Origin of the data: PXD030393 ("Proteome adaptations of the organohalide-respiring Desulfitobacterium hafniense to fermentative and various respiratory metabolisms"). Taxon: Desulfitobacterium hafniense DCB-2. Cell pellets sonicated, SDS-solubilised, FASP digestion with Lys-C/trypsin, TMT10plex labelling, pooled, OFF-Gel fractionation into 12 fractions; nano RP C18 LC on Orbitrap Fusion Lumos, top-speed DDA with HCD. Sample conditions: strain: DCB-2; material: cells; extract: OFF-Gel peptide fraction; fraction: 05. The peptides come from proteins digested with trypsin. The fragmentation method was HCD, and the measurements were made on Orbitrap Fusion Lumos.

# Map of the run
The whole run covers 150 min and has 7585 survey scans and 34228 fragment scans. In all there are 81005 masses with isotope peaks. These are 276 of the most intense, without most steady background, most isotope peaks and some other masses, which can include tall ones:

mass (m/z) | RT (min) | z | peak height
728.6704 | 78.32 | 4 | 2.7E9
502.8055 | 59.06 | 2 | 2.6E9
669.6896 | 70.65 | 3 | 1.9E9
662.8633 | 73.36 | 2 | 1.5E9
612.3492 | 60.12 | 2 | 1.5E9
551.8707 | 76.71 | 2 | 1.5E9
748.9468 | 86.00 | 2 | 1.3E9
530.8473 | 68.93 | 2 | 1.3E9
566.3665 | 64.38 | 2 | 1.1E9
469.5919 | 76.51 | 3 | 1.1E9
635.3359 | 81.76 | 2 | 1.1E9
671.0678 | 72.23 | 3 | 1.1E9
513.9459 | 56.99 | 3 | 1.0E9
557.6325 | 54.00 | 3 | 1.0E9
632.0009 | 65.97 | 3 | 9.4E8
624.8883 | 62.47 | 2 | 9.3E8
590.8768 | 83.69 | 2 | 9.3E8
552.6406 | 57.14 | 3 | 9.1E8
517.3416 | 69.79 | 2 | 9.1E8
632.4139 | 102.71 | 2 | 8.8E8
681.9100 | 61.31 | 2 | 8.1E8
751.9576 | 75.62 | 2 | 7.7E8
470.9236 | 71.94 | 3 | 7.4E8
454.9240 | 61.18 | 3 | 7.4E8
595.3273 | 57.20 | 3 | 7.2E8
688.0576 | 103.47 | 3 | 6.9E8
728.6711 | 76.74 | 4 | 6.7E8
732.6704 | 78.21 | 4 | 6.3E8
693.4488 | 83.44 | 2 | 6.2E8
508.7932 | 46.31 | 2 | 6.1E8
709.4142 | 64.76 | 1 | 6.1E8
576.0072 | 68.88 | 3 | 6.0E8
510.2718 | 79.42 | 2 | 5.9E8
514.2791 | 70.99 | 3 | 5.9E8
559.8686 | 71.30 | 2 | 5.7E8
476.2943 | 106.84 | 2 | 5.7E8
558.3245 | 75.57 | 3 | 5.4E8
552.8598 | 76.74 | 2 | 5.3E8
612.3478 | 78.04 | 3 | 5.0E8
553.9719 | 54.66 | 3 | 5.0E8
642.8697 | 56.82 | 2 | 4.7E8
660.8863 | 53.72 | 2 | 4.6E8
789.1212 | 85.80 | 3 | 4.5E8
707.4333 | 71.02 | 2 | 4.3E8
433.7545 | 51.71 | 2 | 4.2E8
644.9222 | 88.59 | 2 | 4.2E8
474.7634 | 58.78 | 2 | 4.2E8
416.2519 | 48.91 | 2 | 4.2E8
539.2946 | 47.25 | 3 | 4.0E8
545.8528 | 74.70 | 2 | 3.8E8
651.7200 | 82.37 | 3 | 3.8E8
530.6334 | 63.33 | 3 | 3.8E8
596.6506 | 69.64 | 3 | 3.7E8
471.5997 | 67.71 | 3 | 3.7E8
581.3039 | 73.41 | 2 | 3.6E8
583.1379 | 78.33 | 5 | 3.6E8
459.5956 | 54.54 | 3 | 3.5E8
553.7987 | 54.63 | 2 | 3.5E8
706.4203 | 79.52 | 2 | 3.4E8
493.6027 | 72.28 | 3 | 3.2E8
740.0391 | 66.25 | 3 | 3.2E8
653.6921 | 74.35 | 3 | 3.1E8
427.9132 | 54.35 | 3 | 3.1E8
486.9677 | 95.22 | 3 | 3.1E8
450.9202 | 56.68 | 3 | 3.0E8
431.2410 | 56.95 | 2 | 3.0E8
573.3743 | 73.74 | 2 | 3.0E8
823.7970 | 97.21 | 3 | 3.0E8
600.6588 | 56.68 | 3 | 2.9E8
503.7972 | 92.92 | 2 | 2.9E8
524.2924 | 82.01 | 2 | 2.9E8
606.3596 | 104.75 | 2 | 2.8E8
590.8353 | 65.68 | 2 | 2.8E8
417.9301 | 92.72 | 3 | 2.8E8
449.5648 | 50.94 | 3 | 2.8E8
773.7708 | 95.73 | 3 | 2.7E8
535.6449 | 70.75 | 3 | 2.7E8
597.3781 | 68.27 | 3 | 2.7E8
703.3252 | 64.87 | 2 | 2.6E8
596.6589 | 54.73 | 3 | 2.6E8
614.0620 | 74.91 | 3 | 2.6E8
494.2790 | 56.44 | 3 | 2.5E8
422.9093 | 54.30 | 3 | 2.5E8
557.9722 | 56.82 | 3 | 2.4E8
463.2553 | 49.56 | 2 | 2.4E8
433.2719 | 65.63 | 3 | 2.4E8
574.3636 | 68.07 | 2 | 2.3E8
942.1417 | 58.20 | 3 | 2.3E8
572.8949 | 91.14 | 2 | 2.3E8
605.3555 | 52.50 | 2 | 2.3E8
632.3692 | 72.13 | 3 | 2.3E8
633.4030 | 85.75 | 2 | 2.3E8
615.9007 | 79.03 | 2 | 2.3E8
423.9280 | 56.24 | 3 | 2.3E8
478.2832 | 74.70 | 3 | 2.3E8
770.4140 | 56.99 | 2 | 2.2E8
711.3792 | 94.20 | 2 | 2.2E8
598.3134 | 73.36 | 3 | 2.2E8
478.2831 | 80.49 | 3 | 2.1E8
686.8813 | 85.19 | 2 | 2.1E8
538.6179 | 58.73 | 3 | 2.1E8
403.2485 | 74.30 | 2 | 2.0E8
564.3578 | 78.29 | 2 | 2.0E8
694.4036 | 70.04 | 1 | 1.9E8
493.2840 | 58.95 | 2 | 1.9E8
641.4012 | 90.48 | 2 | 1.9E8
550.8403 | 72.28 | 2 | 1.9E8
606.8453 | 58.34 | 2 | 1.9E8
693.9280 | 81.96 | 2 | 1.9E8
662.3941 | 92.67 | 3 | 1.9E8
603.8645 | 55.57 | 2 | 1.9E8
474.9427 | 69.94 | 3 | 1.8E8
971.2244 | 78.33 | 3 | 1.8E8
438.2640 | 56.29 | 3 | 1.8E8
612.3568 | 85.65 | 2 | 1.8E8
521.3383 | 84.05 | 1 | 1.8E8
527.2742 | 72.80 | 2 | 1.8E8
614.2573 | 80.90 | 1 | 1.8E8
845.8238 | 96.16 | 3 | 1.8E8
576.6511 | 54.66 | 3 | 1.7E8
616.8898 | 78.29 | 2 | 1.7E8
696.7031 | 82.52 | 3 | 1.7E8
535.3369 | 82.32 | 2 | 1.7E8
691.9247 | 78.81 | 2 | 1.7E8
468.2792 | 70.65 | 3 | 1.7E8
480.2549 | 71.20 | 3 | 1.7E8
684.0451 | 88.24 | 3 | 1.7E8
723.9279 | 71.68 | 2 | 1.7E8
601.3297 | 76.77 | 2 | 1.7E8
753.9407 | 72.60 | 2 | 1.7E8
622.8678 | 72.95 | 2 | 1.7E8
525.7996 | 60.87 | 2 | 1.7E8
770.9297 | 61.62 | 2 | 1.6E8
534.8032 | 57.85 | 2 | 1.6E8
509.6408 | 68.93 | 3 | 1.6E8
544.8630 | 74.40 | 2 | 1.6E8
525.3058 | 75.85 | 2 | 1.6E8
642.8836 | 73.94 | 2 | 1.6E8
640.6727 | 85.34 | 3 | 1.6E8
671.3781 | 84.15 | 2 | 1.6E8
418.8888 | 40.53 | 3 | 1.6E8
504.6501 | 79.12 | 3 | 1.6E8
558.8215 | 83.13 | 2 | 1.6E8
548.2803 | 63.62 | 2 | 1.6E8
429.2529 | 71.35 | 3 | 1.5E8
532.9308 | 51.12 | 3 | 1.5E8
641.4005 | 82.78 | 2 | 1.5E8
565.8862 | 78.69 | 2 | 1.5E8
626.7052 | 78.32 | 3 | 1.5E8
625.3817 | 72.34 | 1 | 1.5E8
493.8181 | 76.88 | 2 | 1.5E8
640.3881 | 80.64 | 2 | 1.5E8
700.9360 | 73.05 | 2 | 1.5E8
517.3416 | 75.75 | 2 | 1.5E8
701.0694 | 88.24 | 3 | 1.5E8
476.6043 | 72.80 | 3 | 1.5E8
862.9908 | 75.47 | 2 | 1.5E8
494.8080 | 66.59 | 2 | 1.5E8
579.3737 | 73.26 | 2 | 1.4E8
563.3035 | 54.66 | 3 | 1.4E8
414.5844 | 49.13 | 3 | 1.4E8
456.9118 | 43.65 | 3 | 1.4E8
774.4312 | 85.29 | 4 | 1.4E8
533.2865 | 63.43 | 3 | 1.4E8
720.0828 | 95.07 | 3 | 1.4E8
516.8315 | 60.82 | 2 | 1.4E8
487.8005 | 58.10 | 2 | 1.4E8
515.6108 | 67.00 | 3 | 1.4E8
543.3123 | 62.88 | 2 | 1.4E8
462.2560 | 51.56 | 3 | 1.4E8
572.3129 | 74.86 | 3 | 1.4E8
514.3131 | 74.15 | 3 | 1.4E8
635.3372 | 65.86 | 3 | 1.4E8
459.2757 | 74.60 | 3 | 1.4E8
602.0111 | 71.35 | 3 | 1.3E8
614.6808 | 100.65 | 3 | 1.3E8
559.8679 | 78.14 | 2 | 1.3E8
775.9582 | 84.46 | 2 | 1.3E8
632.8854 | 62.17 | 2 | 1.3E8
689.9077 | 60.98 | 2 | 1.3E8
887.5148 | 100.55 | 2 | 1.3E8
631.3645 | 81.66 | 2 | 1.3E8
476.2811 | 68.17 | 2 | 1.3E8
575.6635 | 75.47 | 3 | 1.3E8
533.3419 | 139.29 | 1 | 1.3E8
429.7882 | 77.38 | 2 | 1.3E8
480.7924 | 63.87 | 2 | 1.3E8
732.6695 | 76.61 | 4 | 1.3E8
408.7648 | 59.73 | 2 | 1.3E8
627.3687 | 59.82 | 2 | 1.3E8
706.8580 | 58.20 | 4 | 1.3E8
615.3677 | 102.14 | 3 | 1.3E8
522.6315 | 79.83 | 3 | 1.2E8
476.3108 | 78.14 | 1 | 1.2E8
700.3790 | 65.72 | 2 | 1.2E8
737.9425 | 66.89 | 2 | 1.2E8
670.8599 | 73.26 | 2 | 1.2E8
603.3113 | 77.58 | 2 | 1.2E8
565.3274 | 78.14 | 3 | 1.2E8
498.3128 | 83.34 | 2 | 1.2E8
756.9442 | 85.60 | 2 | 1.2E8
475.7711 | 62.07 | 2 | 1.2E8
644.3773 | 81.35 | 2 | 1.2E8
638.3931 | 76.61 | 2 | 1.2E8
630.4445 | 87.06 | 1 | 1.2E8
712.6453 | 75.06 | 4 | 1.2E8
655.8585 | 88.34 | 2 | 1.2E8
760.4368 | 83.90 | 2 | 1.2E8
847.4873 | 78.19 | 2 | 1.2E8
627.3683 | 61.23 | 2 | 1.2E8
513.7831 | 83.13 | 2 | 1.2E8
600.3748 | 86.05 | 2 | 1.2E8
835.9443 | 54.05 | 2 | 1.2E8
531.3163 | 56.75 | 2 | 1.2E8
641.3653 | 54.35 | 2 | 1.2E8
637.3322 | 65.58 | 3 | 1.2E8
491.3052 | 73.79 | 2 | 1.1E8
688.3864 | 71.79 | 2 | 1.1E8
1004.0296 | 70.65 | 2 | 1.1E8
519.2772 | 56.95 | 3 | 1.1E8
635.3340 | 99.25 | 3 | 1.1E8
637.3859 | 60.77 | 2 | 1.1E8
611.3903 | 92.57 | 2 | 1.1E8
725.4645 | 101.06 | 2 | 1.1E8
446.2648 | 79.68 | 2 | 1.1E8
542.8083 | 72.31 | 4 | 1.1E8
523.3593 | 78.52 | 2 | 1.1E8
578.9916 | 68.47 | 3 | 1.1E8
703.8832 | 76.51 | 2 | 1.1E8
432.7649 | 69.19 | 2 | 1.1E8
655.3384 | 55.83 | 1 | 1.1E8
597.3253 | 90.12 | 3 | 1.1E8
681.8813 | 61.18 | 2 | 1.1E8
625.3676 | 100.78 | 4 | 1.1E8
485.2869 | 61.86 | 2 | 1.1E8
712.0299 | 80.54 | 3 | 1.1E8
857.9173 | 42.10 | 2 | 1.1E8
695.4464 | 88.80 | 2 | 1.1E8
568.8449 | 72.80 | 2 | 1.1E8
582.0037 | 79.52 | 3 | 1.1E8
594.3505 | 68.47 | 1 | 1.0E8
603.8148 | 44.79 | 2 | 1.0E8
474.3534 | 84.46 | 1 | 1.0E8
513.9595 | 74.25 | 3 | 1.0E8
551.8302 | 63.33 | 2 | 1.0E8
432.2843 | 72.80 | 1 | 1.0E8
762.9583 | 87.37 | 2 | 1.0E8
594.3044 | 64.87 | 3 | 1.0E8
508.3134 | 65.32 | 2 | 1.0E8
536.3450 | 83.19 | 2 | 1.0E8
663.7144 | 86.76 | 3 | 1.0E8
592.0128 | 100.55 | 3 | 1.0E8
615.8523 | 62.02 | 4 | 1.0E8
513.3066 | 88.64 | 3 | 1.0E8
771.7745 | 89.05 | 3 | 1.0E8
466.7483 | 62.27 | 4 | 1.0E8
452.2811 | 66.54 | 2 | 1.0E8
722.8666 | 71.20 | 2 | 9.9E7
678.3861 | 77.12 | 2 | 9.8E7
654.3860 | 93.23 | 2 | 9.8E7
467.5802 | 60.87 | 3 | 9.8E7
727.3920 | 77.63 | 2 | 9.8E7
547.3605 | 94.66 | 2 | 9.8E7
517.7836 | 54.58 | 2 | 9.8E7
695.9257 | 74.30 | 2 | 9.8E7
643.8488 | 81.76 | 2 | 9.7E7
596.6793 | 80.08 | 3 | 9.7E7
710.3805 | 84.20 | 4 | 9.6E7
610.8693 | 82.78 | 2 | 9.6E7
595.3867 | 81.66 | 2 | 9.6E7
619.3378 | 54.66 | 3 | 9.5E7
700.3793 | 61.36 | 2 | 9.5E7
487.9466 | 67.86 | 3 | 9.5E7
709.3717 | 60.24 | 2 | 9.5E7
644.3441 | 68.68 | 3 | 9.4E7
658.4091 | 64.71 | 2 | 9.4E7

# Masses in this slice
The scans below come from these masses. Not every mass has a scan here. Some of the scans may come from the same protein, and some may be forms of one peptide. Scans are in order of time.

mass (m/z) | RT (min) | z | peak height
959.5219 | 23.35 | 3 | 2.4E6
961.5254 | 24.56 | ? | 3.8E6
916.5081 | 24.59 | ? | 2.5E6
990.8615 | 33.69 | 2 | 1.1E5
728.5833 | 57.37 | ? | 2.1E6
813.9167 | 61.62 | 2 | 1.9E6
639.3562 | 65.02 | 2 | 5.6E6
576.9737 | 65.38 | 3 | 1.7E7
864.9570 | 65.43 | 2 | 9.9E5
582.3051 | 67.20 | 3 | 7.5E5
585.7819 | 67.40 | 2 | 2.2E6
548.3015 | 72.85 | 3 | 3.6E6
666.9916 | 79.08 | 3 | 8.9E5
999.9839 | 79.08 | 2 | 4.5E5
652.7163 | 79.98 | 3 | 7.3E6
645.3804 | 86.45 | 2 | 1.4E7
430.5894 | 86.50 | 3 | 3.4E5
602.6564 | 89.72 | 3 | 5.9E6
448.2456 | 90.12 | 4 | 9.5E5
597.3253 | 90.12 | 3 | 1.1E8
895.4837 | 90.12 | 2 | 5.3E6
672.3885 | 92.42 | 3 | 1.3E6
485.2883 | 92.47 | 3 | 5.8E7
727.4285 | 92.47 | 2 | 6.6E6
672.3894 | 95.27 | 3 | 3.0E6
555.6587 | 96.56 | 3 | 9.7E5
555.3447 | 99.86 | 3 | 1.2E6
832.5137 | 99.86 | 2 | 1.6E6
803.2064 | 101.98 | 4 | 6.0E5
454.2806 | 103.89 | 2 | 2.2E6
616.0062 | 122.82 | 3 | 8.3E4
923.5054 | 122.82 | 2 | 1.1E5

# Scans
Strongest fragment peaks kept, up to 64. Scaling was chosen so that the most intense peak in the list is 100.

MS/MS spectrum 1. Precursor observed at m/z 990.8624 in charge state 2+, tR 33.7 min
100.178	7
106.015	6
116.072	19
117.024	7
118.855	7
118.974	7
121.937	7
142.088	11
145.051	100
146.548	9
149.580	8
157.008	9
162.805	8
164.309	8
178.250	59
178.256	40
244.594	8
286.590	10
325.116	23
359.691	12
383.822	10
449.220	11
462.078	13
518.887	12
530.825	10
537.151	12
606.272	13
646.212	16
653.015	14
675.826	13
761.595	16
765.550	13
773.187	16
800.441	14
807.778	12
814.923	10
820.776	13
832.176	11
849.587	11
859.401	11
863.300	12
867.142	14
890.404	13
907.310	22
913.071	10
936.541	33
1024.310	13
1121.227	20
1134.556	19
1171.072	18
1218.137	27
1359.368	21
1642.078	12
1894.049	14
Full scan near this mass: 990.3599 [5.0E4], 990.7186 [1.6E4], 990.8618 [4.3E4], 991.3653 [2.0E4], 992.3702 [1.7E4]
Putative peptide: no reliable match

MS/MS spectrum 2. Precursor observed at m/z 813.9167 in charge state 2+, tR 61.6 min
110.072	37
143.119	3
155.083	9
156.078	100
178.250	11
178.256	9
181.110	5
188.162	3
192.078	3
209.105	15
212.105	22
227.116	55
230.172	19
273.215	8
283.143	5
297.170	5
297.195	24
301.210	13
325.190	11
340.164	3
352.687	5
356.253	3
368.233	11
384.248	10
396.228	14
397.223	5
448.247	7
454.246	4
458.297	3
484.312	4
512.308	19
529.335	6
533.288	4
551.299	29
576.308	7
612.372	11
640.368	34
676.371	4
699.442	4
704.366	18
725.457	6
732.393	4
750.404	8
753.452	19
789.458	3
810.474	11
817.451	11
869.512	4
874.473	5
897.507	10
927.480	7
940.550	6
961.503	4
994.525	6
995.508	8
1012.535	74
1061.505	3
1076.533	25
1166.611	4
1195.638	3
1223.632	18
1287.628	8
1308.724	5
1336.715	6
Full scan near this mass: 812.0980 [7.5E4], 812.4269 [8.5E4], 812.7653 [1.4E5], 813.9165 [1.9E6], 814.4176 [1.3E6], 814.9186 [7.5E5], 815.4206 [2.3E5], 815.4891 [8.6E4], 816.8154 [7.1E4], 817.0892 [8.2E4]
Putative peptide: [TMT6plex]-AM[Oxidation]QQIGSDPGGIAH
Chance of being right: 99%
Peak labels: y1 (156.078), b8-CH4SO (1012.535), y2 (227.116), imm. H (110.072), b4-CH4SO (640.368), y6 (551.299), b8 (1076.533), internal-PGG (212.105), b5-CH4SO (753.452), b3-CH4SO (512.308), tag ion (230.172), b11-CH4SO (1223.632), b4 (704.366), y2-H2O (209.105), internal-PGGIA (396.228), b1 (301.210), b5 (817.451), b6-CH4SO (810.474), internal-PGGI (325.190), b7-CH4SO (897.507), b2-CH4SO (384.248), internal-PG (155.083), a1 (273.215), b11 (1287.628), b2 (448.247), b3 (576.308), b12-CH4SO (1336.715), b6 (874.473), y4 (397.223), b10-CH4SO (1166.611), b7 (961.503), a4 (676.371), y5 (454.246), a5 (789.458)

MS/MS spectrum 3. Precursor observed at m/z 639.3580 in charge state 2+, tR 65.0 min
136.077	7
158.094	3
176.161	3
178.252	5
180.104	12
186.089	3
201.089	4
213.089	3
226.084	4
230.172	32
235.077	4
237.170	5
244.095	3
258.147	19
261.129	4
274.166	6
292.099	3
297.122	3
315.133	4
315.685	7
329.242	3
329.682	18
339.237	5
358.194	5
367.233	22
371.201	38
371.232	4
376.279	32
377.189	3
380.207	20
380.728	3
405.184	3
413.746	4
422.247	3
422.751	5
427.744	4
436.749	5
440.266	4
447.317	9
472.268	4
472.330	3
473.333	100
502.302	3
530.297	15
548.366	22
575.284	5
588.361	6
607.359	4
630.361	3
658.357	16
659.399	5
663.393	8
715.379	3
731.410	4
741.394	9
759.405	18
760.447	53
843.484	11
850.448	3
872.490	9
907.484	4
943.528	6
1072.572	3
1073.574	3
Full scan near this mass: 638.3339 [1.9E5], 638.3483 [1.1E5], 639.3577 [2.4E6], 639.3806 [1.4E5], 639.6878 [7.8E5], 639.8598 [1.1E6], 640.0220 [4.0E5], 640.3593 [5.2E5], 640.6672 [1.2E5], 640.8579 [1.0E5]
Putative peptide: SGIIM[Oxidation]PDTAK[TMT6plex]
Chance of being right: 99%
Peak labels: y5 (760.447), tag ion (230.172), y1 (376.279), y3 (548.366), b3 (258.147), y6-CH4SO (843.484), y2 (447.317), y4 (663.393), p-CH4SO²⁺ (607.359), b4 (371.232), y6 (907.484), y5²⁺ (380.728)

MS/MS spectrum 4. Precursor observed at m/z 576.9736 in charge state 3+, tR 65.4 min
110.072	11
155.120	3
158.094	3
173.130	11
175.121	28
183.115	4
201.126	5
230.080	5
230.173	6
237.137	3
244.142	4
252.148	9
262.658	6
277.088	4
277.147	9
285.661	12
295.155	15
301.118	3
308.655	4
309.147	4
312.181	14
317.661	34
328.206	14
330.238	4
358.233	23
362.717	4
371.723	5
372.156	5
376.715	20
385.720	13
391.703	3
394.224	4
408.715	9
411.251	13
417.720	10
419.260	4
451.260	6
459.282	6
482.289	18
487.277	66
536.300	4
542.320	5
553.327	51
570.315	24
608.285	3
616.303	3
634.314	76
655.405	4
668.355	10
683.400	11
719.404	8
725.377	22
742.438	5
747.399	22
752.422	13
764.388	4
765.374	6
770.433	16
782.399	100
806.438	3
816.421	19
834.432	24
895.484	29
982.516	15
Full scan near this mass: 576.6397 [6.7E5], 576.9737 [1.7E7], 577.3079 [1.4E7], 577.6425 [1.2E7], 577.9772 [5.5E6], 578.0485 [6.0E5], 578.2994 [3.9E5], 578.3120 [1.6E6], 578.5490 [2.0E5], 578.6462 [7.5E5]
Putative peptide: [TMT6plex]-QEM[Oxidation]LSLGGDAAVHR
Chance of being right: 99%
Peak labels: y8 (782.399), b3 (634.314), b2 (487.277), y5 (553.327), y9 (895.484), y1 (175.121), b5 (834.432), b3-CH4SO (570.315), b1 (358.233), y7 (725.377), b4 (747.399), b5-H2O (816.421), y4 (482.289), b5-CH4SO (770.433), y2-NH3 (295.155), y10 (982.516), y2 (312.181), y3 (411.251), internal-LS-CO (173.130), b4-CH4SO (683.400), imm. H (110.072), y6 (668.355), a4 (719.404), y8-NH3 (765.374), a2 (459.282), tag ion (230.173), internal-GGD (230.080), internal-LS (201.126), a1 (330.238), y3-NH3 (394.224), y5-NH3 (536.300), internal-LS-H2O (183.115), y8-H2O (764.388), internal-EM[Oxidation] (277.088), a5 (806.438), internal-VH (237.137), y1-NH3 (158.094), b3-H2O (616.303), internal-GGDA (301.118), y8²⁺ (391.703)

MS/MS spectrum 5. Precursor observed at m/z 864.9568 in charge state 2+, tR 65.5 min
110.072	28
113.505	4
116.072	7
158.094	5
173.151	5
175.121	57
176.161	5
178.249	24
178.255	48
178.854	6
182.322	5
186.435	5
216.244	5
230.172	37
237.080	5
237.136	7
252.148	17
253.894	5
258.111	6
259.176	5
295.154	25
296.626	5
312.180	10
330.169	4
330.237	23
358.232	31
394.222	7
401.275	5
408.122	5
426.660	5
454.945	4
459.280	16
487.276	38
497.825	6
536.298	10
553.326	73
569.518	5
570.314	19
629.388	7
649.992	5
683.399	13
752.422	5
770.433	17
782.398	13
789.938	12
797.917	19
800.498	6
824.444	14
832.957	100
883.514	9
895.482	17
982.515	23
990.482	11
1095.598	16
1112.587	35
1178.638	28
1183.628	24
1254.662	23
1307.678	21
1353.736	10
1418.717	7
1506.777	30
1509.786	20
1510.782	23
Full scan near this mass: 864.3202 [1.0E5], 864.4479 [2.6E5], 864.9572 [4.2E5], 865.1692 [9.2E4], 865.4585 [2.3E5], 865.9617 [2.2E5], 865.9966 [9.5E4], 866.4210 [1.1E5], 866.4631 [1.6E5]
Same neutral mass as scan 4, in a different charge state and at about the same time. Recurring here: that scan's b1, b2, y1, y2, y5, y8, y9 and y10.
Putative peptide: [TMT6plex]-QEM[Oxidation]LSLGGDAAVHR
Chance of being right: 99%
Peak labels: p-CH4SO²⁺ (832.957), y5 (553.326), y1 (175.121), b2 (487.276), tag ion (230.172), b9-CH4SO (1112.587), b1 (358.232), imm. H (110.072), y12-CH4SO (1178.638), y2-NH3 (295.154), b10-CH4SO (1183.628), a1 (330.237), b11-CH4SO (1254.662), y10 (982.515), y13-CH4SO (1307.678), b3-CH4SO (570.314), b5-CH4SO (770.433), y9 (895.482), a2 (459.280), y11 (1095.598), b4-CH4SO (683.399), y8 (782.398), b12-CH4SO (1353.736), y5-NH3 (536.298), y2 (312.180), b6-CH4SO (883.514), y3-NH3 (394.222), internal-DAA (258.111), y1-NH3 (158.094)

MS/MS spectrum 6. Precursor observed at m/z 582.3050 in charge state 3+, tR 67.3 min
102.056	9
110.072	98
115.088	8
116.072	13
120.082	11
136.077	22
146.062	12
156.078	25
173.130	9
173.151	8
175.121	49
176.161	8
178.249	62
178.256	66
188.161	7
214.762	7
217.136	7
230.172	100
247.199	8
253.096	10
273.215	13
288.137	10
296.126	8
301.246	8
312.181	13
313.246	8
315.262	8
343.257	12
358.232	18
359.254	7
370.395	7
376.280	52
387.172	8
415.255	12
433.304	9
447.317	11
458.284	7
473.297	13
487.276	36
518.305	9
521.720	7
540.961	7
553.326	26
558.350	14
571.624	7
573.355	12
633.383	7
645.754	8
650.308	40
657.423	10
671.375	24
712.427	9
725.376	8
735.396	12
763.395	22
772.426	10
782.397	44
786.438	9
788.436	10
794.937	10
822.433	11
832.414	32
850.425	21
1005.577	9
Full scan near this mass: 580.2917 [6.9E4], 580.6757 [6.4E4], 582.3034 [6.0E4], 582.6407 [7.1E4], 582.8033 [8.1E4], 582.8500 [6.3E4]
Against scan 5, the neutral mass is about 15.99 Da heavier. Shared peaks include scan 5's b1, b2, y1, y2, y5 and y8.
Putative peptide: [TMT6plex]-QEM[Dioxidation]LSLGGDAAVHR
Chance of being right: 90%
Peak labels: tag ion (230.172), imm. H (110.072), y1 (175.121), y8 (782.397), b3 (650.308), b2 (487.276), b5-H2O (832.414), y5 (553.326), b4 (763.395), b5 (850.425), b1 (358.232), y2 (312.181), a4 (735.396), a5 (822.433), imm. E (102.056), y7 (725.376)

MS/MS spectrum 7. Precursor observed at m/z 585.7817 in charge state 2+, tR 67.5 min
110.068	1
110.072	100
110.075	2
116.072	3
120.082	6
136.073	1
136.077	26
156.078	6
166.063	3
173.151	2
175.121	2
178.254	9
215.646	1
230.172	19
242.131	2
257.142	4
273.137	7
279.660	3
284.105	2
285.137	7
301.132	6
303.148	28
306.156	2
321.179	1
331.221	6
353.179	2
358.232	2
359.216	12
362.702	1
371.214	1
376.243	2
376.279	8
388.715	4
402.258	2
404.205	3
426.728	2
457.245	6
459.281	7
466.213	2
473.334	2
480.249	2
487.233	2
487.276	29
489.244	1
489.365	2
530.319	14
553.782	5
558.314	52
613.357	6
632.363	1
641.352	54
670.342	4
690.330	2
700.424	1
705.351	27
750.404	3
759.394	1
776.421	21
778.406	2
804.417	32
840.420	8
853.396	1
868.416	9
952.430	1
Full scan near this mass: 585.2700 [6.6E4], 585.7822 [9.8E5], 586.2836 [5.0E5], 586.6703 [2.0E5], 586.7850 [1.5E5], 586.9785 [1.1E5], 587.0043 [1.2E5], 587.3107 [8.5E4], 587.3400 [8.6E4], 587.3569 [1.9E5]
Putative peptide: [TMT6plex]-EQAM[Oxidation]YHF
Chance of being right: 95%
Peak labels: imm. H (110.072), b4-CH4SO (641.352), b3 (558.314), b5-CH4SO (804.417), b2 (487.276), y2 (303.148), b4 (705.351), imm. Y (136.077), tag ion (230.172), a3 (530.319), b1 (359.216), b5 (868.416), a5 (840.420), a2 (459.281), internal-YH-CO (273.137), y2-H2O (285.137), a1 (331.221), internal-YH (301.132), imm. F (120.082), p-CH4SO²⁺ (553.782), y3 (466.213)

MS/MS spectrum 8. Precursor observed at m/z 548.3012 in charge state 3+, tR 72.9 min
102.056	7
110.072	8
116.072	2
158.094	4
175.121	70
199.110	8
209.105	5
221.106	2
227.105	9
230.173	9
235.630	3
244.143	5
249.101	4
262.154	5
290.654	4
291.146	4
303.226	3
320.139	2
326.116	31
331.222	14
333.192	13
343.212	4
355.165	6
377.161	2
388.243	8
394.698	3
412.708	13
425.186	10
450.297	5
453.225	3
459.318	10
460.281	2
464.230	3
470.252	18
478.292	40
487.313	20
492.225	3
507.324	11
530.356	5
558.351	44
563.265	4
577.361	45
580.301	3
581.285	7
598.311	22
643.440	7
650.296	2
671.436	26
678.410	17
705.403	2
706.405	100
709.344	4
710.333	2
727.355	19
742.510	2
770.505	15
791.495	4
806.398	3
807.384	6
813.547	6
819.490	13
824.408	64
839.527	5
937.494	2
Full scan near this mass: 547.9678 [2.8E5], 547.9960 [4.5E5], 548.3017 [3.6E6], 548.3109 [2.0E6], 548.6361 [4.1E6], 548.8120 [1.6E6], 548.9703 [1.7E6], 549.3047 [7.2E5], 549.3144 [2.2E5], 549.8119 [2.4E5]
Putative peptide: [TMT6plex]-TFVEIPEQHASR
Chance of being right: 99%
Peak labels: b4 (706.405), y1 (175.121), y7 (824.408), b3 (577.361), b2 (478.292), y5 (598.311), y6 (727.355), y4 (470.252), a4 (678.410), b1 (331.222), y7²⁺ (412.708), b5 (819.490), y3 (333.192), tag ion (230.173), internal-PE (227.105), internal-PE-CO (199.110), imm. H (110.072), y5-NH3 (581.285), imm. E (102.056), y7-NH3 (807.384), internal-PEQ (355.165), a2 (450.297), internal-HA (209.105), y2 (262.154), y2-H2O (244.143), a5 (791.495), y1-NH3 (158.094), y5-H2O²⁺ (290.654), internal-PEQHA (563.265), y5-NH3²⁺ (291.146), y6-H2O (709.344), y4-NH3 (453.225), y4²⁺ (235.630), a1 (303.226), y5-H2O (580.301), internal-PEQH (492.225), y7-H2O (806.398), y8 (937.494), b2-H2O (460.281), internal-PEQHAS (650.296), y6-NH3 (710.333)

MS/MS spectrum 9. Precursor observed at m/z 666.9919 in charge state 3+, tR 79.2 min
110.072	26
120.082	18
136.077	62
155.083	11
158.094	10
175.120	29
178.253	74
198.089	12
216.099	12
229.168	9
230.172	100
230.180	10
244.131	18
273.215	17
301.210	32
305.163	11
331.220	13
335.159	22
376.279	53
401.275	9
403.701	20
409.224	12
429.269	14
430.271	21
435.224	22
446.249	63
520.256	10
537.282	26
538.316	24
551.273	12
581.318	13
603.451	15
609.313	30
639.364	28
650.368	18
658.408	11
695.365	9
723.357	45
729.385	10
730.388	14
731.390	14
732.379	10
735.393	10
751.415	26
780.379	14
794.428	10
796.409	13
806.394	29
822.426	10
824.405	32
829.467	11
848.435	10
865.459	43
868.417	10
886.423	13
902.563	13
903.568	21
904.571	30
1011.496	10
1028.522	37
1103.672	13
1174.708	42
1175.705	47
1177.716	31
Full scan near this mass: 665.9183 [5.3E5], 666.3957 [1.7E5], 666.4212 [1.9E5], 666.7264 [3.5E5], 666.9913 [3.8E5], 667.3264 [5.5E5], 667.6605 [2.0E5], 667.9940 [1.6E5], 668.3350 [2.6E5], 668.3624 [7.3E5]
Putative peptide: [TMT6plex]-TDYNTM[Oxidation]YNTIQSFR
Chance of being right: 99%
Peak labels: tag ion (230.172), b2 (446.249), imm. Y (136.077), b4 (723.357), y7 (865.459), y8 (1028.522), b5 (824.405), b3 (609.313), b5-H2O (806.394), y1 (175.120), y6 (751.415), y4 (537.282), imm. F (120.082), y5 (650.368), a5 (796.409), b1 (331.220), a3 (581.318), y3 (409.224), y2-NH3 (305.163), y8-NH3 (1011.496), y7-NH3 (848.435), y1-NH3 (158.094), y4-NH3 (520.256), a4 (695.365)

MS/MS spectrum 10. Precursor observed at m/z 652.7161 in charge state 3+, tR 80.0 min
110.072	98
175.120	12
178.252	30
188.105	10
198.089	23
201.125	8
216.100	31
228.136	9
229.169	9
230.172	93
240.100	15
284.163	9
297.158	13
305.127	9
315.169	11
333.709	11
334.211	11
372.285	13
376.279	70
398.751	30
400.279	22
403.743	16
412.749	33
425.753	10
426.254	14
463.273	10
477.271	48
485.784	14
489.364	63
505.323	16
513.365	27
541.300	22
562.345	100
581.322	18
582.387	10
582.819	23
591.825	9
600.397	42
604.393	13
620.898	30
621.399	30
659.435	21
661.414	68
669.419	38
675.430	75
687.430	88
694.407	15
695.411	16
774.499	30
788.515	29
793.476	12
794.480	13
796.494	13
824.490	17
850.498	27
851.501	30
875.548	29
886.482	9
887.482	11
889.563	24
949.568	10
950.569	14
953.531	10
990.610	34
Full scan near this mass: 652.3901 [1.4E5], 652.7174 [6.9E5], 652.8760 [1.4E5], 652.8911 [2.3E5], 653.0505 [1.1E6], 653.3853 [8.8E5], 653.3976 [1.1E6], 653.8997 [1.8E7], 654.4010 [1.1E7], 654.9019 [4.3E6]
Putative peptide: [TMT6plex]-GLISSHEQTIGDLK[TMT6plex]
Chance of being right: 99%
Peak labels: imm. H (110.072), tag ion (230.172), b5 (687.430), y1 (376.279), y4 (661.414), y2 (489.364), b7²⁺ (477.271), b4 (600.397), b5-H2O (669.419), b6²⁺ (412.749), y5 (774.499), y6 (875.548), b3 (513.365), b9-H2O²⁺ (582.819), b2 (400.279), b8²⁺ (541.300), a5 (659.435), b6 (824.490), b6-H2O²⁺ (403.743), a2 (372.285), y3 (604.393), a6 (796.494), b7 (953.531), b4-H2O (582.387), b9²⁺ (591.825), internal-IS (201.125)

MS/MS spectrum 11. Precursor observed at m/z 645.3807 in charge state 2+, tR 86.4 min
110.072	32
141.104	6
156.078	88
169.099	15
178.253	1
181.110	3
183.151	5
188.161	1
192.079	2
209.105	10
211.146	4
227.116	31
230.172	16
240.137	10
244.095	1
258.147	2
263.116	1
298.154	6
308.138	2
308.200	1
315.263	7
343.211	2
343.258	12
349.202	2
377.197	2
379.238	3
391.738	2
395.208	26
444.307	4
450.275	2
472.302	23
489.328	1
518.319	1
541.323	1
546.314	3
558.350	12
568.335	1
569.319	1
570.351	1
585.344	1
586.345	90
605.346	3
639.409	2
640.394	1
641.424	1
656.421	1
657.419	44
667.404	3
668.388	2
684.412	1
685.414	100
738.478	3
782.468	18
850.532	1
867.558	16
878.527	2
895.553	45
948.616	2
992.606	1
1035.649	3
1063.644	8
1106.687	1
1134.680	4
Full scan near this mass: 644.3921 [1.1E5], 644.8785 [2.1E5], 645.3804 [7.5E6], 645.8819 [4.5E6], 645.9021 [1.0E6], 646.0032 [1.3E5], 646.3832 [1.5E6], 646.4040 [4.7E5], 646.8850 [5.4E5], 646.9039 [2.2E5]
Putative peptide: [TMT6plex]-LENVPLPAAH
Chance of being right: 99%
Peak labels: b4 (685.414), b3 (586.345), y1 (156.078), b6 (895.553), a4 (657.419), imm. H (110.072), y2 (227.116), y4 (395.208), b2 (472.302), b5 (782.468), tag ion (230.172), a6 (867.558), internal-PA (169.099), b1 (343.258), a3 (558.350), internal-PAA (240.137), y2-H2O (209.105), b8 (1063.644), a1 (315.263), internal-PA-CO (141.104), y3 (298.154), internal-PL-CO (183.151), internal-PL (211.146), b9 (1134.680), a2 (444.307), a8 (1035.649), b4-H2O (667.404), internal-PLPA (379.238), y6 (605.346), y4-H2O (377.197), b6-NH3 (878.527), internal-PLPAA (450.275), b4-NH3 (668.388), internal-PLP (308.200), b7 (992.606), b3-NH3 (569.319), b3-H2O (568.335), a9 (1106.687), internal-EN (244.095)

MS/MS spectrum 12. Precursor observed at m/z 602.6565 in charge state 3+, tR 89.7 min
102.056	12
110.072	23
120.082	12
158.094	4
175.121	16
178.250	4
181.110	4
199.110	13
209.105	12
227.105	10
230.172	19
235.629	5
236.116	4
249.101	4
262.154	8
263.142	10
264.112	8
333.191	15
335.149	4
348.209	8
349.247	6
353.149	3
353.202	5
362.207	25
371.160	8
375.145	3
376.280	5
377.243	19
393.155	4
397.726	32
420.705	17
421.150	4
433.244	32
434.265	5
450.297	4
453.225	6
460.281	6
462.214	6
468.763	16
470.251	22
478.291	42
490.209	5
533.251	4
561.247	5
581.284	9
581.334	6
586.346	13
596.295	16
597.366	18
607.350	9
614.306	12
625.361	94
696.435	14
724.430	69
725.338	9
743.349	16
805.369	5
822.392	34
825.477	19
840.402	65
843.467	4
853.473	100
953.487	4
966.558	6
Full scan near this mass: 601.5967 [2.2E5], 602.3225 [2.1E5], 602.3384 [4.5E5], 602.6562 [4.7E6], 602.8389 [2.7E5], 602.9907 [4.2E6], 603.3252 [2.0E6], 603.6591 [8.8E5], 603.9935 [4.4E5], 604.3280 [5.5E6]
Putative peptide: unidentified

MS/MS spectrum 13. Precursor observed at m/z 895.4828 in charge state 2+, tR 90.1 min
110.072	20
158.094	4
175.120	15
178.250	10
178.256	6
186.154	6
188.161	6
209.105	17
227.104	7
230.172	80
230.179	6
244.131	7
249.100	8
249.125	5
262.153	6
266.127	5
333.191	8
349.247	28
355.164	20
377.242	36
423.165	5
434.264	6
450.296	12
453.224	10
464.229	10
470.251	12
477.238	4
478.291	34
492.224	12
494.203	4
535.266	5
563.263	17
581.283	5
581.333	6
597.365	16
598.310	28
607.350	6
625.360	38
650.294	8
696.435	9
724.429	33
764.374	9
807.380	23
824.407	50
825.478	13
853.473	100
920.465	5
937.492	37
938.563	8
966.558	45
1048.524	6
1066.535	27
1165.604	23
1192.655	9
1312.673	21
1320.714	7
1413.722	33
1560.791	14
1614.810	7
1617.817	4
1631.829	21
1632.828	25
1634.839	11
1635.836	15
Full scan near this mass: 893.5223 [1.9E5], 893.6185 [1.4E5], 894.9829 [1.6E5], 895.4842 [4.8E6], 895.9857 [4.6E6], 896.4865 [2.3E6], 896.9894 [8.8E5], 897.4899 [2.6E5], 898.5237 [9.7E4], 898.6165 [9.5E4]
Relative to scan 8, this peptide measures about 147.07 Da heavier. The peaks in common include that scan's y1, y2, y3, y4, y5, y7 and y8. Shifted by that mass: scan 8's b1 to 478.291 (b2 here), b2 to 625.360 (b3 here), b3 to 724.429 (b4 here), b4 to 853.473 (b5 here), b5 to 966.558 (b6 here).
Putative peptide: [TMT6plex]-FTFVEIPEQHASR
Chance of being right: 99%
Peak labels: b5 (853.473), tag ion (230.172), y7 (824.407), b6 (966.558), b3 (625.360), y8 (937.492), b1 (377.242), b2 (478.291), y12 (1413.722), b4 (724.429), a1 (349.247), y5 (598.310), y9 (1066.535), y7-NH3 (807.380), y10 (1165.604), y11 (1312.673), imm. H (110.072), internal-PEQ (355.164), internal-HA (209.105), internal-PEQHA (563.263), a3 (597.365), y1 (175.120), a5 (825.478), y4 (470.251), a2 (450.296), internal-PEQH (492.224), y4-NH3 (453.224), b8 (1192.655), a4 (696.435), y3 (333.191), a6 (938.563), internal-PEQHAS (650.294), internal-PE (227.104), b9 (1320.714), y2 (262.153), b3-H2O (607.350), y9-H2O (1048.524), y5-NH3 (581.283), internal-TF (249.125), internal-QH (266.127), y8-NH3 (920.465), y1-NH3 (158.094), internal-TFVE (477.238)

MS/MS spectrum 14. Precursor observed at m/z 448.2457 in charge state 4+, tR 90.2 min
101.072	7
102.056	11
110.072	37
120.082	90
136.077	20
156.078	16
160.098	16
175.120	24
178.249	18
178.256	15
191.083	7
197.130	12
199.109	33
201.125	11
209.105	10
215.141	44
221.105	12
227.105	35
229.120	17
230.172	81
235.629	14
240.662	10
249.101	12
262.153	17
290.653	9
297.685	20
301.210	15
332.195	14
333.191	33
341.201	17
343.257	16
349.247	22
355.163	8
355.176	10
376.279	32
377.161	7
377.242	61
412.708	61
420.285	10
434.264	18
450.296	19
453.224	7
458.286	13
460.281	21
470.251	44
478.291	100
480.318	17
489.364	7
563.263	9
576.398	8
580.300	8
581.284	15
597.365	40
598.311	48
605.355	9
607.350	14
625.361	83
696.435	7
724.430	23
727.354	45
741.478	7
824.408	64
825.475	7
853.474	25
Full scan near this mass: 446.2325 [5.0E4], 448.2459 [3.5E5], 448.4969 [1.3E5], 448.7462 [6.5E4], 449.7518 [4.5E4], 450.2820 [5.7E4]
The same neutral mass as scan 13, at another charge and at about the same time. The peaks in common include that scan's b4, b5, y1, y2, y3, y4, y5 and y7.
Putative peptide: [TMT6plex]-FTFVEIPEQHASR
Chance of being right: 99%
Peak labels: b2 (478.291), imm. F (120.082), b3 (625.361), tag ion (230.172), y7 (824.408), b1 (377.242), y7²⁺ (412.708), y5 (598.311), y6 (727.354), y4 (470.251), a3 (597.365), imm. H (110.072), internal-PE (227.105), y3 (333.191), internal-PE-CO (199.109), b5 (853.474), y1 (175.120), b4 (724.430), a1 (349.247), b2-H2O (460.281), a2 (450.296), y2 (262.153), internal-VE (229.120), y5-NH3 (581.284), b3-H2O (607.350), y4²⁺ (235.629), imm. E (102.056), internal-VE-CO (201.125), internal-HA (209.105), y6-H2O²⁺ (355.176), y5-H2O²⁺ (290.653), internal-PEQHA (563.263), y5-H2O (580.300), internal-PEQ (355.163), y4-NH3 (453.224), a4 (696.435), imm. Q (101.072), a5 (825.475)

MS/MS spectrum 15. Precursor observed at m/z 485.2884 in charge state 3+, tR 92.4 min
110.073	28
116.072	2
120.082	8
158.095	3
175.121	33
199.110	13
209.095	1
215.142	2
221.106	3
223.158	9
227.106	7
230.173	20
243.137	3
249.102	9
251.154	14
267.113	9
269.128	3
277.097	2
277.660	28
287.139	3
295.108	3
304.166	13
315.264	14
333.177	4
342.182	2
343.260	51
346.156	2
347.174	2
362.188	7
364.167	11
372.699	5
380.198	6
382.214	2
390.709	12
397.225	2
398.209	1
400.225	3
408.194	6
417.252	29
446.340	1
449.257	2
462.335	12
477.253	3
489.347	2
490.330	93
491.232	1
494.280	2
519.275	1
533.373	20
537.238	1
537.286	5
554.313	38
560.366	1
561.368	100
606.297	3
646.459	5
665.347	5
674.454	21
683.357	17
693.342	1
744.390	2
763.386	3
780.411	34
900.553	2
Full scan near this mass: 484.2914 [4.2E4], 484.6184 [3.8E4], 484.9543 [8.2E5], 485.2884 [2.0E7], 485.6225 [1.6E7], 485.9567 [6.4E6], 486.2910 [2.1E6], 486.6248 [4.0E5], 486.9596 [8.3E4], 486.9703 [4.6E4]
Putative peptide: [TMT6plex]-LFALPEHLER
Chance of being right: 99%
Peak labels: b3 (561.368), b2 (490.330), b1 (343.260), y4 (554.313), y6 (780.411), y1 (175.121), y3 (417.252), y4²⁺ (277.660), imm. H (110.073), b4 (674.454), tag ion (230.173), a3 (533.373), y5 (683.357), a1 (315.264), internal-HL (251.154), internal-PE-CO (199.110), y2 (304.166), y6²⁺ (390.709), a2 (462.335), internal-PEH (364.167), internal-HL-CO (223.158), internal-EH (267.113), internal-EH-H2O (249.102), imm. F (120.082), internal-EHL-H2O (362.188), internal-PE (227.106), internal-EHL (380.198), y4-NH3 (537.286), a4 (646.459), y5-H2O (665.347), y5-H2O²⁺ (333.177), y3-NH3 (400.225), internal-LPEH (477.253), internal-LE (243.137), y1-NH3 (158.095), y2-NH3 (287.139), y6-NH3 (763.386), internal-PEHLE (606.297), internal-LE-CO (215.142), b6 (900.553), internal-PEH-H2O (346.156), y5²⁺ (342.182), internal-PE-H2O (209.095)

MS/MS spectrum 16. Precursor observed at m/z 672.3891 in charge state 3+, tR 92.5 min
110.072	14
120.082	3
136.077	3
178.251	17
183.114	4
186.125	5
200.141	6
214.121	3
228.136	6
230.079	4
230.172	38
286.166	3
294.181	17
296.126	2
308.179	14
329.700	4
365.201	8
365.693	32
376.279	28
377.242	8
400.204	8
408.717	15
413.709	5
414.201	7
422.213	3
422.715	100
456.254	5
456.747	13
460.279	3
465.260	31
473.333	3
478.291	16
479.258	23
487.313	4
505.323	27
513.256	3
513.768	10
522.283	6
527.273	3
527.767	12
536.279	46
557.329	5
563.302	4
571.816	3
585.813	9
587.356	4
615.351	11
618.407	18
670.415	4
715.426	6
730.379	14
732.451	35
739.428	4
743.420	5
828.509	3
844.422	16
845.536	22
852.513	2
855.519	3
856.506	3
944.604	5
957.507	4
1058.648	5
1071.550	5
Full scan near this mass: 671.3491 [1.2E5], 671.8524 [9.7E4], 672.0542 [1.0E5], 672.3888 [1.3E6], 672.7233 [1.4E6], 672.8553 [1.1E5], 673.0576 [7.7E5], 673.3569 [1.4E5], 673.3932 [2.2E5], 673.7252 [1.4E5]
Putative peptide: [TMT6plex]-FTHN[Deamidated]NINVLNLEK[TMT6plex]
Chance of being right: 95%
Peak labels: b5²⁺ (422.715), b7²⁺ (536.279), tag ion (230.172), y4 (732.451), b4²⁺ (365.693), y1 (376.279), y2 (505.323), b6²⁺ (479.258), y5 (845.536), y3 (618.407), b2 (478.291), b5 (844.422), b3²⁺ (308.179), imm. H (110.072), b4 (730.379), b7-NH3²⁺ (527.767), b3 (615.351), b8²⁺ (585.813), b1 (377.242), b5-NH3²⁺ (414.201), internal-NI (228.136), internal-NI-CO (200.141), y4-NH3 (715.426), b7 (1071.550), b5-H2O²⁺ (413.709), y7 (1058.648), y6 (944.604), internal-NV-CO (186.125), a3 (587.356), y2-H2O (487.313), b6 (957.507), internal-N[Deamidated]N (230.079), imm. F (120.082), b2-H2O (460.279), y5-NH3 (828.509), internal-NV (214.121), b7-H2O²⁺ (527.273)

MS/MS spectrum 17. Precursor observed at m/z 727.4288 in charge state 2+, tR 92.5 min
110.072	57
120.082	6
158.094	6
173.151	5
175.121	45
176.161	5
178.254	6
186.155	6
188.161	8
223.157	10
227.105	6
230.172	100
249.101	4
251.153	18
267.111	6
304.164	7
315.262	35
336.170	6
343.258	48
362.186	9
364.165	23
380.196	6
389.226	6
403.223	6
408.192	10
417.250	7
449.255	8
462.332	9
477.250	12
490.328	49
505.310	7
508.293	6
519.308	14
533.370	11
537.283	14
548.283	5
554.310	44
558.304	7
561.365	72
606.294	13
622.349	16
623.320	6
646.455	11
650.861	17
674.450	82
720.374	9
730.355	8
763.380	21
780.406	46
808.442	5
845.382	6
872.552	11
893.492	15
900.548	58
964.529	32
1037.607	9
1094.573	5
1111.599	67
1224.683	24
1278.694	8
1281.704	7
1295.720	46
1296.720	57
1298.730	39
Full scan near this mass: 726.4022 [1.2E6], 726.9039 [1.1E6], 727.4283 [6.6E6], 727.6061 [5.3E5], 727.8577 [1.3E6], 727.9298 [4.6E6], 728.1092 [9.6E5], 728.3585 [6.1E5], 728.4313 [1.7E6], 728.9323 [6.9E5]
The same neutral mass as scan 15, at another charge and at about the same time. Recurring here: scan 15's b3, b4, b6, y1, y2, y3, y4 and y6.
Putative peptide: [TMT6plex]-LFALPEHLER
Chance of being right: 99%
Peak labels: tag ion (230.172), b4 (674.450), b3 (561.365), y9 (1111.599), b6 (900.548), imm. H (110.072), b2 (490.328), b1 (343.258), y6 (780.406), y1 (175.121), y4 (554.310), a1 (315.262), y8 (964.529), internal-PEH (364.165), y6-NH3 (763.380), internal-HL (251.153), y7 (893.492), y4-NH3 (537.283), b7²⁺ (519.308), internal-PEHLE (606.294), internal-LPEH (477.250), a6 (872.552), a3 (533.370), a4 (646.455), internal-HL-CO (223.157), a2 (462.332), internal-EHL-H2O (362.186), b7 (1037.607), y3 (417.250), y2 (304.164), y1-NH3 (158.094), internal-EHL (380.196), internal-PE (227.105), imm. F (120.082), internal-EH (267.111), y9-NH3 (1094.573), internal-EH-H2O (249.101)

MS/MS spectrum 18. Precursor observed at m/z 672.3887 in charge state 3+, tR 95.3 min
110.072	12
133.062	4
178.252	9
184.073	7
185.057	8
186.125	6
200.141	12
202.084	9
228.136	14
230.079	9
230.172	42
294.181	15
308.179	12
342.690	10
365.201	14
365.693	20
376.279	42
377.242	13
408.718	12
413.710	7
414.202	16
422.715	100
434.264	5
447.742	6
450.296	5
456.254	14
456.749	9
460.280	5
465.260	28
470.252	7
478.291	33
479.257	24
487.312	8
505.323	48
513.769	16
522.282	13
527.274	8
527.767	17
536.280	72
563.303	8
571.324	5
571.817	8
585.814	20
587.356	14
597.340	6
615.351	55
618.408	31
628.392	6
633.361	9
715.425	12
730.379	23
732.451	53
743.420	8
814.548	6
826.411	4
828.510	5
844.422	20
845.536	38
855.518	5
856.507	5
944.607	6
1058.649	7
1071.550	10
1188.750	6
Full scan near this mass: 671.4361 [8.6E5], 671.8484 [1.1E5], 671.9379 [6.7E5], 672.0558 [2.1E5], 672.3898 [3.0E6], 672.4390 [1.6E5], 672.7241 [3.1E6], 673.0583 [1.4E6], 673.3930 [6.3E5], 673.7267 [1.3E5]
The same precursor as scan 16, but 3 min later. The peaks in common include scan 16's b8²⁺, y1, y2, y3, y4, y5, y6 and y7.
Putative peptide: [TMT6plex]-FTHN[Deamidated]NINVLNLEK[TMT6plex]
Chance of being right: 95%
Peak labels: b5²⁺ (422.715), b7²⁺ (536.280), b3 (615.351), y4 (732.451), y2 (505.323), tag ion (230.172), y1 (376.279), y5 (845.536), b2 (478.291), y3 (618.408), b6²⁺ (479.257), b4 (730.379), b5 (844.422), b4²⁺ (365.693), b8²⁺ (585.814), b7-NH3²⁺ (527.767), b5-NH3²⁺ (414.202), a3 (587.356), internal-NI (228.136), b1 (377.242), internal-NI-CO (200.141), imm. H (110.072), b3²⁺ (308.179), y4-NH3 (715.425), b7 (1071.550), internal-N[Deamidated]N-CO (202.084), internal-N[Deamidated]N (230.079), b7-H2O²⁺ (527.274), y2-H2O (487.312), b5-H2O²⁺ (413.710), b6-H2O²⁺ (470.252), y7 (1058.649), y6 (944.607), b3-H2O (597.340), y5-NH3 (828.510), a2 (450.296), b2-H2O (460.280), b5-H2O (826.411)

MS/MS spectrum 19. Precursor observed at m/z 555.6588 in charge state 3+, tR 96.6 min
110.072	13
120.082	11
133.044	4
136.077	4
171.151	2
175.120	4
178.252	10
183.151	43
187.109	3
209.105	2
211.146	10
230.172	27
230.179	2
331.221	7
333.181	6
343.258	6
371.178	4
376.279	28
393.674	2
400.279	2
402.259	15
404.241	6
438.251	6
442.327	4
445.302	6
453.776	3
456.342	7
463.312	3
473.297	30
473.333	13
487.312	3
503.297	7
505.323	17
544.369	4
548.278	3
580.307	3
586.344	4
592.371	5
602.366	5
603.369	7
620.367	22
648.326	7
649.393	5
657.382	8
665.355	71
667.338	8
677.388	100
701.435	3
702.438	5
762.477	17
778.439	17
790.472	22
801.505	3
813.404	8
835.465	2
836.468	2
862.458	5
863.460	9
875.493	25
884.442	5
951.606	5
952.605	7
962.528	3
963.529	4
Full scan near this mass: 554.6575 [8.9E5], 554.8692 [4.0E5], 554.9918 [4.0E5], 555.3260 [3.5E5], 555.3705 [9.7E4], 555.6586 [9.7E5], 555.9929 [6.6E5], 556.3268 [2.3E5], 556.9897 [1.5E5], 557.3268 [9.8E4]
Putative peptide: [TMT6plex]-TAAFGIPIC[Carbamidomethyl]EK[TMT6plex]
Chance of being right: 99%
Peak labels: b5 (677.388), y3 (665.355), internal-IP-CO (183.151), b3 (473.297), y1 (376.279), tag ion (230.172), y5 (875.493), b4 (620.367), b6 (790.472), a6 (762.477), y2 (505.323), y4 (778.439), b2 (402.259), imm. F (120.082), internal-IP (211.146), b1 (331.221), y3-NH3 (648.326), y5²⁺ (438.251), y3²⁺ (333.181), a3 (445.302), a4 (592.371), a5 (649.393), imm. C(cam) (133.044), internal-PIC[Carbamidomethyl] (371.178), y2-H2O (487.312)

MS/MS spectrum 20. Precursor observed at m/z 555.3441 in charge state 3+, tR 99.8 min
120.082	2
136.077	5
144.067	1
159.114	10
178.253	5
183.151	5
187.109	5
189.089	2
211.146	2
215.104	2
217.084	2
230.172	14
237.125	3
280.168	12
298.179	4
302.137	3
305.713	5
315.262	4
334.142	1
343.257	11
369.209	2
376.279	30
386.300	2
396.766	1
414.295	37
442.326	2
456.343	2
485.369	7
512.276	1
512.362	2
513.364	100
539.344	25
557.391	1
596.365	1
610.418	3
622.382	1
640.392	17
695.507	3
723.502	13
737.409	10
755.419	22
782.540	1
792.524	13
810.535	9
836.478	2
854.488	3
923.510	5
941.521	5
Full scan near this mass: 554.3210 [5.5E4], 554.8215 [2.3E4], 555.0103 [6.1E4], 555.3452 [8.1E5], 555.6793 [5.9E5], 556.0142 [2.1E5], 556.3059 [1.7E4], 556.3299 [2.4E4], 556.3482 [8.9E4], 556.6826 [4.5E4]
Putative peptide: [TMT6plex]-IAVPISVDTYK[TMT6plex]
Chance of being right: 99%
Peak labels: b3 (513.364), b2 (414.295), y1 (376.279), y2 (539.344), y4 (755.419), y3 (640.392), tag ion (230.172), b6-H2O (792.524), b5 (723.502), internal-PIS-H2O (280.168), b1 (343.257), y4-H2O (737.409), internal-SV-CO (159.114), b6 (810.535), a3 (485.369), imm. Y (136.077), internal-PI-CO (183.151), internal-SV (187.109), y6-H2O (923.510), y6 (941.521), a1 (315.262), internal-PIS (298.179), a5 (695.507), b4 (610.418), internal-SVD (302.137), y5 (854.488), internal-DT (217.084), a2 (386.300), y4-H2O²⁺ (369.209), internal-PI (211.146), y5-H2O (836.478), internal-VD (215.104), internal-DT-CO (189.089), y3-H2O (622.382), a6 (782.540), internal-PISVD (512.276)

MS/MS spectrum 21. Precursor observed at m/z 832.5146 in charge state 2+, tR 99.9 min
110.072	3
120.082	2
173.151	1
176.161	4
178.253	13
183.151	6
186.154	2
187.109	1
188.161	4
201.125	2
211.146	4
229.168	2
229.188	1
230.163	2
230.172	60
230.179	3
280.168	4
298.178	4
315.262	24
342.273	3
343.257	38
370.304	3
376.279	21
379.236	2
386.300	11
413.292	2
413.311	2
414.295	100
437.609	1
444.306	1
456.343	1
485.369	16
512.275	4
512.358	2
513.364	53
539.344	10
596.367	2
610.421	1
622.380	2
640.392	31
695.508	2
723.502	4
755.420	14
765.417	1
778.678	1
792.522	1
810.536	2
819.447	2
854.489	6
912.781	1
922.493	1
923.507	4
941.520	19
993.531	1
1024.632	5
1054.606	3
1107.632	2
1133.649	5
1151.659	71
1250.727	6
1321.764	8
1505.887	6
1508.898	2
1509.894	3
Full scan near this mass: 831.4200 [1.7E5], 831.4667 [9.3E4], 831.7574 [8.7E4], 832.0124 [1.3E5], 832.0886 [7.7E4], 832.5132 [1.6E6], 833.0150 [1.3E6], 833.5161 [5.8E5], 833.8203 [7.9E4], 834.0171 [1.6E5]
The same neutral mass as scan 20, in a different charge state and at about the same time. Shared peaks include scan 20's b5, b6, y1, y2, y3, y4, y5 and y6.
Putative peptide: [TMT6plex]-IAVPISVDTYK[TMT6plex]
Chance of being right: 99%
Peak labels: b2 (414.295), y8 (1151.659), tag ion (230.172), b3 (513.364), b1 (343.257), y3 (640.392), a1 (315.262), y1 (376.279), y6 (941.520), a3 (485.369), y4 (755.420), a2 (386.300), y2 (539.344), y10 (1321.764), y5 (854.489), y9 (1250.727), internal-PI-CO (183.151), y8-H2O (1133.649), b8 (1024.632), internal-PIS-H2O (280.168), b5 (723.502), y6-H2O (923.507), internal-PIS (298.178), internal-PI (211.146), internal-PISVD (512.275), y7 (1054.606), a5 (695.508), internal-IS (201.125), b6 (810.536), y3-H2O (622.380), b4 (610.421), b6-H2O (792.522), internal-SV (187.109)

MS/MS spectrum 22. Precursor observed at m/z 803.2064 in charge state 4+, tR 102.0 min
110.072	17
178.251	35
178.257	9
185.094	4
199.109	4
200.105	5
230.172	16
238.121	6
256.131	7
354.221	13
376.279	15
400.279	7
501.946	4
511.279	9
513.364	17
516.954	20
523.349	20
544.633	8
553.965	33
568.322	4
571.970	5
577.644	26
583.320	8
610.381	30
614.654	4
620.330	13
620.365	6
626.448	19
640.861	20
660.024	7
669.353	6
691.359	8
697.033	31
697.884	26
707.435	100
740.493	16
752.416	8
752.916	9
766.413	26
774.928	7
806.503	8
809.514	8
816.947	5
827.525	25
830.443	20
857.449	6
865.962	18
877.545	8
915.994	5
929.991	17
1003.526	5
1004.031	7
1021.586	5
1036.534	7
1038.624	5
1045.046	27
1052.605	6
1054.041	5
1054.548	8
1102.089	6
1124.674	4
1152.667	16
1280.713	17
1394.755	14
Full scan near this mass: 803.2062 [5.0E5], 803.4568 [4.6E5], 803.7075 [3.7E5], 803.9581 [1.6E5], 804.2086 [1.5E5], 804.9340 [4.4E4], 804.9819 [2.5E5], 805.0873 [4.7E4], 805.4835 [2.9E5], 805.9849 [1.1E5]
Putative peptide: [TMT6plex]-IRPTPEELDNHQAQFTIIAVPSFK[TMT6plex]
Chance of being right: 99%
Peak labels: y4 (707.435), b12³⁺ (553.965), y3 (610.381), b16-H2O²⁺ (1045.046), b10²⁺ (697.884), b13³⁺ (577.644), b11²⁺ (766.413), b9²⁺ (640.861), b12²⁺ (830.443), y2 (523.349), b13²⁺ (865.962), imm. H (110.072), b14²⁺ (929.991), b9 (1280.713), tag ion (230.172), y1 (376.279), b10 (1394.755), b14³⁺ (620.330), y4²⁺ (354.221), b11³⁺ (511.279), y6 (877.545), b16²⁺ isotope (1054.548), y5 (806.503), b15²⁺ isotope (1004.031), b15³⁺ (669.353), b17-NH3²⁺ (1102.089), b13-NH3²⁺ (857.449), b7 (1052.605), b16²⁺ (1054.041), b15²⁺ (1003.526), internal-QA (200.105), internal-PS (185.094), internal-PT (199.109)

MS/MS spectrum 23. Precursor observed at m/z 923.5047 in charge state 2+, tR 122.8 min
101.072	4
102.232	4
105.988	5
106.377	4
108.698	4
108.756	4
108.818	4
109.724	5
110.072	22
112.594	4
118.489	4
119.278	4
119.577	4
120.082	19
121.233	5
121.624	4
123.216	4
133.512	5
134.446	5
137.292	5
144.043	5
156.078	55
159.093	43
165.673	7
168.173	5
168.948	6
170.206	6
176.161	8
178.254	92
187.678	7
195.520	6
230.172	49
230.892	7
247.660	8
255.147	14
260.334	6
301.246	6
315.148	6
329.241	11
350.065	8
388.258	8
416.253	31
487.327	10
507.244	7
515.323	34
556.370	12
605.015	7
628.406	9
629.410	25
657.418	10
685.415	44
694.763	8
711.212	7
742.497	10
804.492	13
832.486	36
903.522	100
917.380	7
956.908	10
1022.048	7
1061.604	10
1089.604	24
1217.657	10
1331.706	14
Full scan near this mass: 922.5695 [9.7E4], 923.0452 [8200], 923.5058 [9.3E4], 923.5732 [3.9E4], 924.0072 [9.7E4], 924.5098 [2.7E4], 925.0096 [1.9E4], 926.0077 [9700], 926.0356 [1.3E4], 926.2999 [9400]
Putative peptide: [TMT6plex]-VINEFAWQNLFVH
Chance of being right: 99%
Peak labels: b6 (903.522), y1 (156.078), tag ion (230.172), b4 (685.415), imm. W (159.093), b5 (832.486), b7 (1089.604), imm. H (110.072), imm. F (120.082), y2 (255.147), b9 (1331.706), a5 (804.492), b3 (556.370), b1 (329.241), b8 (1217.657), a7 (1061.604), a4 (657.418), internal-WQ (315.148), a1 (301.246), imm. Q (101.072)

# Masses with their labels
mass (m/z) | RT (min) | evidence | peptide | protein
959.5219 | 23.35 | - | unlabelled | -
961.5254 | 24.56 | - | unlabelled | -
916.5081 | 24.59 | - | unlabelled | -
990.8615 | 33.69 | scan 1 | unlabelled | -
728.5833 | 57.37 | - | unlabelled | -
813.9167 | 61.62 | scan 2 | [TMT6plex]-AM[Oxidation]QQIGSDPGGIAH | Dihydropteroate synthase (B8FZD6)
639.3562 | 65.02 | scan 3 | SGIIM[Oxidation]PDTAK[TMT6plex] | groES
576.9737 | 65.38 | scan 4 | [TMT6plex]-QEM[Oxidation]LSLGGDAAVHR | Dihydropteroate synthase (B8FZD6)
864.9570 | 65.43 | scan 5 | [TMT6plex]-QEM[Oxidation]LSLGGDAAVHR | Dihydropteroate synthase (B8FZD6)
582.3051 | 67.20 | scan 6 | [TMT6plex]-QEM[Dioxidation]LSLGGDAAVHR | Dihydropteroate synthase (B8FZD6)
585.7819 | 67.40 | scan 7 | [TMT6plex]-EQAM[Oxidation]YHF | pckA
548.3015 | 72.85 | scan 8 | [TMT6plex]-TFVEIPEQHASR | ATP-dependent RNA helicase CshA (B8G080)
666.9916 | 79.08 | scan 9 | [TMT6plex]-TDYNTM[Oxidation]YNTIQSFR | Flagellar hook-associated protein 2 (B8FTT2)
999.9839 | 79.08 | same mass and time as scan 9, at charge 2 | [TMT6plex]-TDYNTM[Oxidation]YNTIQSFR | Flagellar hook-associated protein 2 (B8FTT2)
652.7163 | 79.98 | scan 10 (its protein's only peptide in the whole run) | [TMT6plex]-GLISSHEQTIGDLK[TMT6plex] | Uncharacterized protein (B8FV49) (rests on one peptide)
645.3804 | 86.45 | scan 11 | [TMT6plex]-LENVPLPAAH | Dihydropteroate synthase (B8FZD6)
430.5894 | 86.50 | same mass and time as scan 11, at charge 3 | [TMT6plex]-LENVPLPAAH | Dihydropteroate synthase (B8FZD6)
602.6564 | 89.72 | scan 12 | unlabelled | -
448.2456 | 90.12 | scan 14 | [TMT6plex]-FTFVEIPEQHASR | ATP-dependent RNA helicase CshA (B8G080)
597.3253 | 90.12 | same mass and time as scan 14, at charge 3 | [TMT6plex]-FTFVEIPEQHASR | ATP-dependent RNA helicase CshA (B8G080)
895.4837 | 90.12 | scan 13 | [TMT6plex]-FTFVEIPEQHASR | ATP-dependent RNA helicase CshA (B8G080)
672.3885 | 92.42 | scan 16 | [TMT6plex]-FTHN[Deamidated]NINVLNLEK[TMT6plex] | Glyoxalase/bleomycin resistance protein/dioxygenase (B8G0E3)
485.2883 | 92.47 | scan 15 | [TMT6plex]-LFALPEHLER | D-amino-acid transaminase (B8FVN2)
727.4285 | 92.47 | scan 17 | [TMT6plex]-LFALPEHLER | D-amino-acid transaminase (B8FVN2)
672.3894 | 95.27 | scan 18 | [TMT6plex]-FTHN[Deamidated]NINVLNLEK[TMT6plex] | Glyoxalase/bleomycin resistance protein/dioxygenase (B8G0E3)
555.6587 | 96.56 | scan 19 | [TMT6plex]-TAAFGIPIC[Carbamidomethyl]EK[TMT6plex] | ATP-dependent RNA helicase CshA (B8G080)
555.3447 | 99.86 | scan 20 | [TMT6plex]-IAVPISVDTYK[TMT6plex] | Dihydropteroate synthase (B8FZD6)
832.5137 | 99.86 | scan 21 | [TMT6plex]-IAVPISVDTYK[TMT6plex] | Dihydropteroate synthase (B8FZD6)
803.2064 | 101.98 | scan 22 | [TMT6plex]-IRPTPEELDNHQAQFTIIAVPSFK[TMT6plex] | pckA
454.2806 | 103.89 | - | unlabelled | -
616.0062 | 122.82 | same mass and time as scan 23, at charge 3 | [TMT6plex]-VINEFAWQNLFVH | pckA
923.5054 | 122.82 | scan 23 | [TMT6plex]-VINEFAWQNLFVH | pckA

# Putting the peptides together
- Scans 2, 4, 5, 6, 11, 20 and 21: 4 peptides of Dihydropteroate synthase (Dhaf_0151, B8FZD6). These scans cover residues 20-33, 45-54, 58-71 and 215-225 of its 407 residues.
- Scans 7, 22 and 23: 3 peptides of Phosphoenolpyruvate carboxykinase (ATP) (pckA, B8FZX0). These scans cover residues 109-121, 125-148 and 348-354 of its 513 residues.
- Scans 8, 13, 14 and 19: 3 peptides of ATP-dependent RNA helicase CshA (Dhaf_3118, B8G080). These scans cover residues 58-68 and 495-507 of its 530 residues.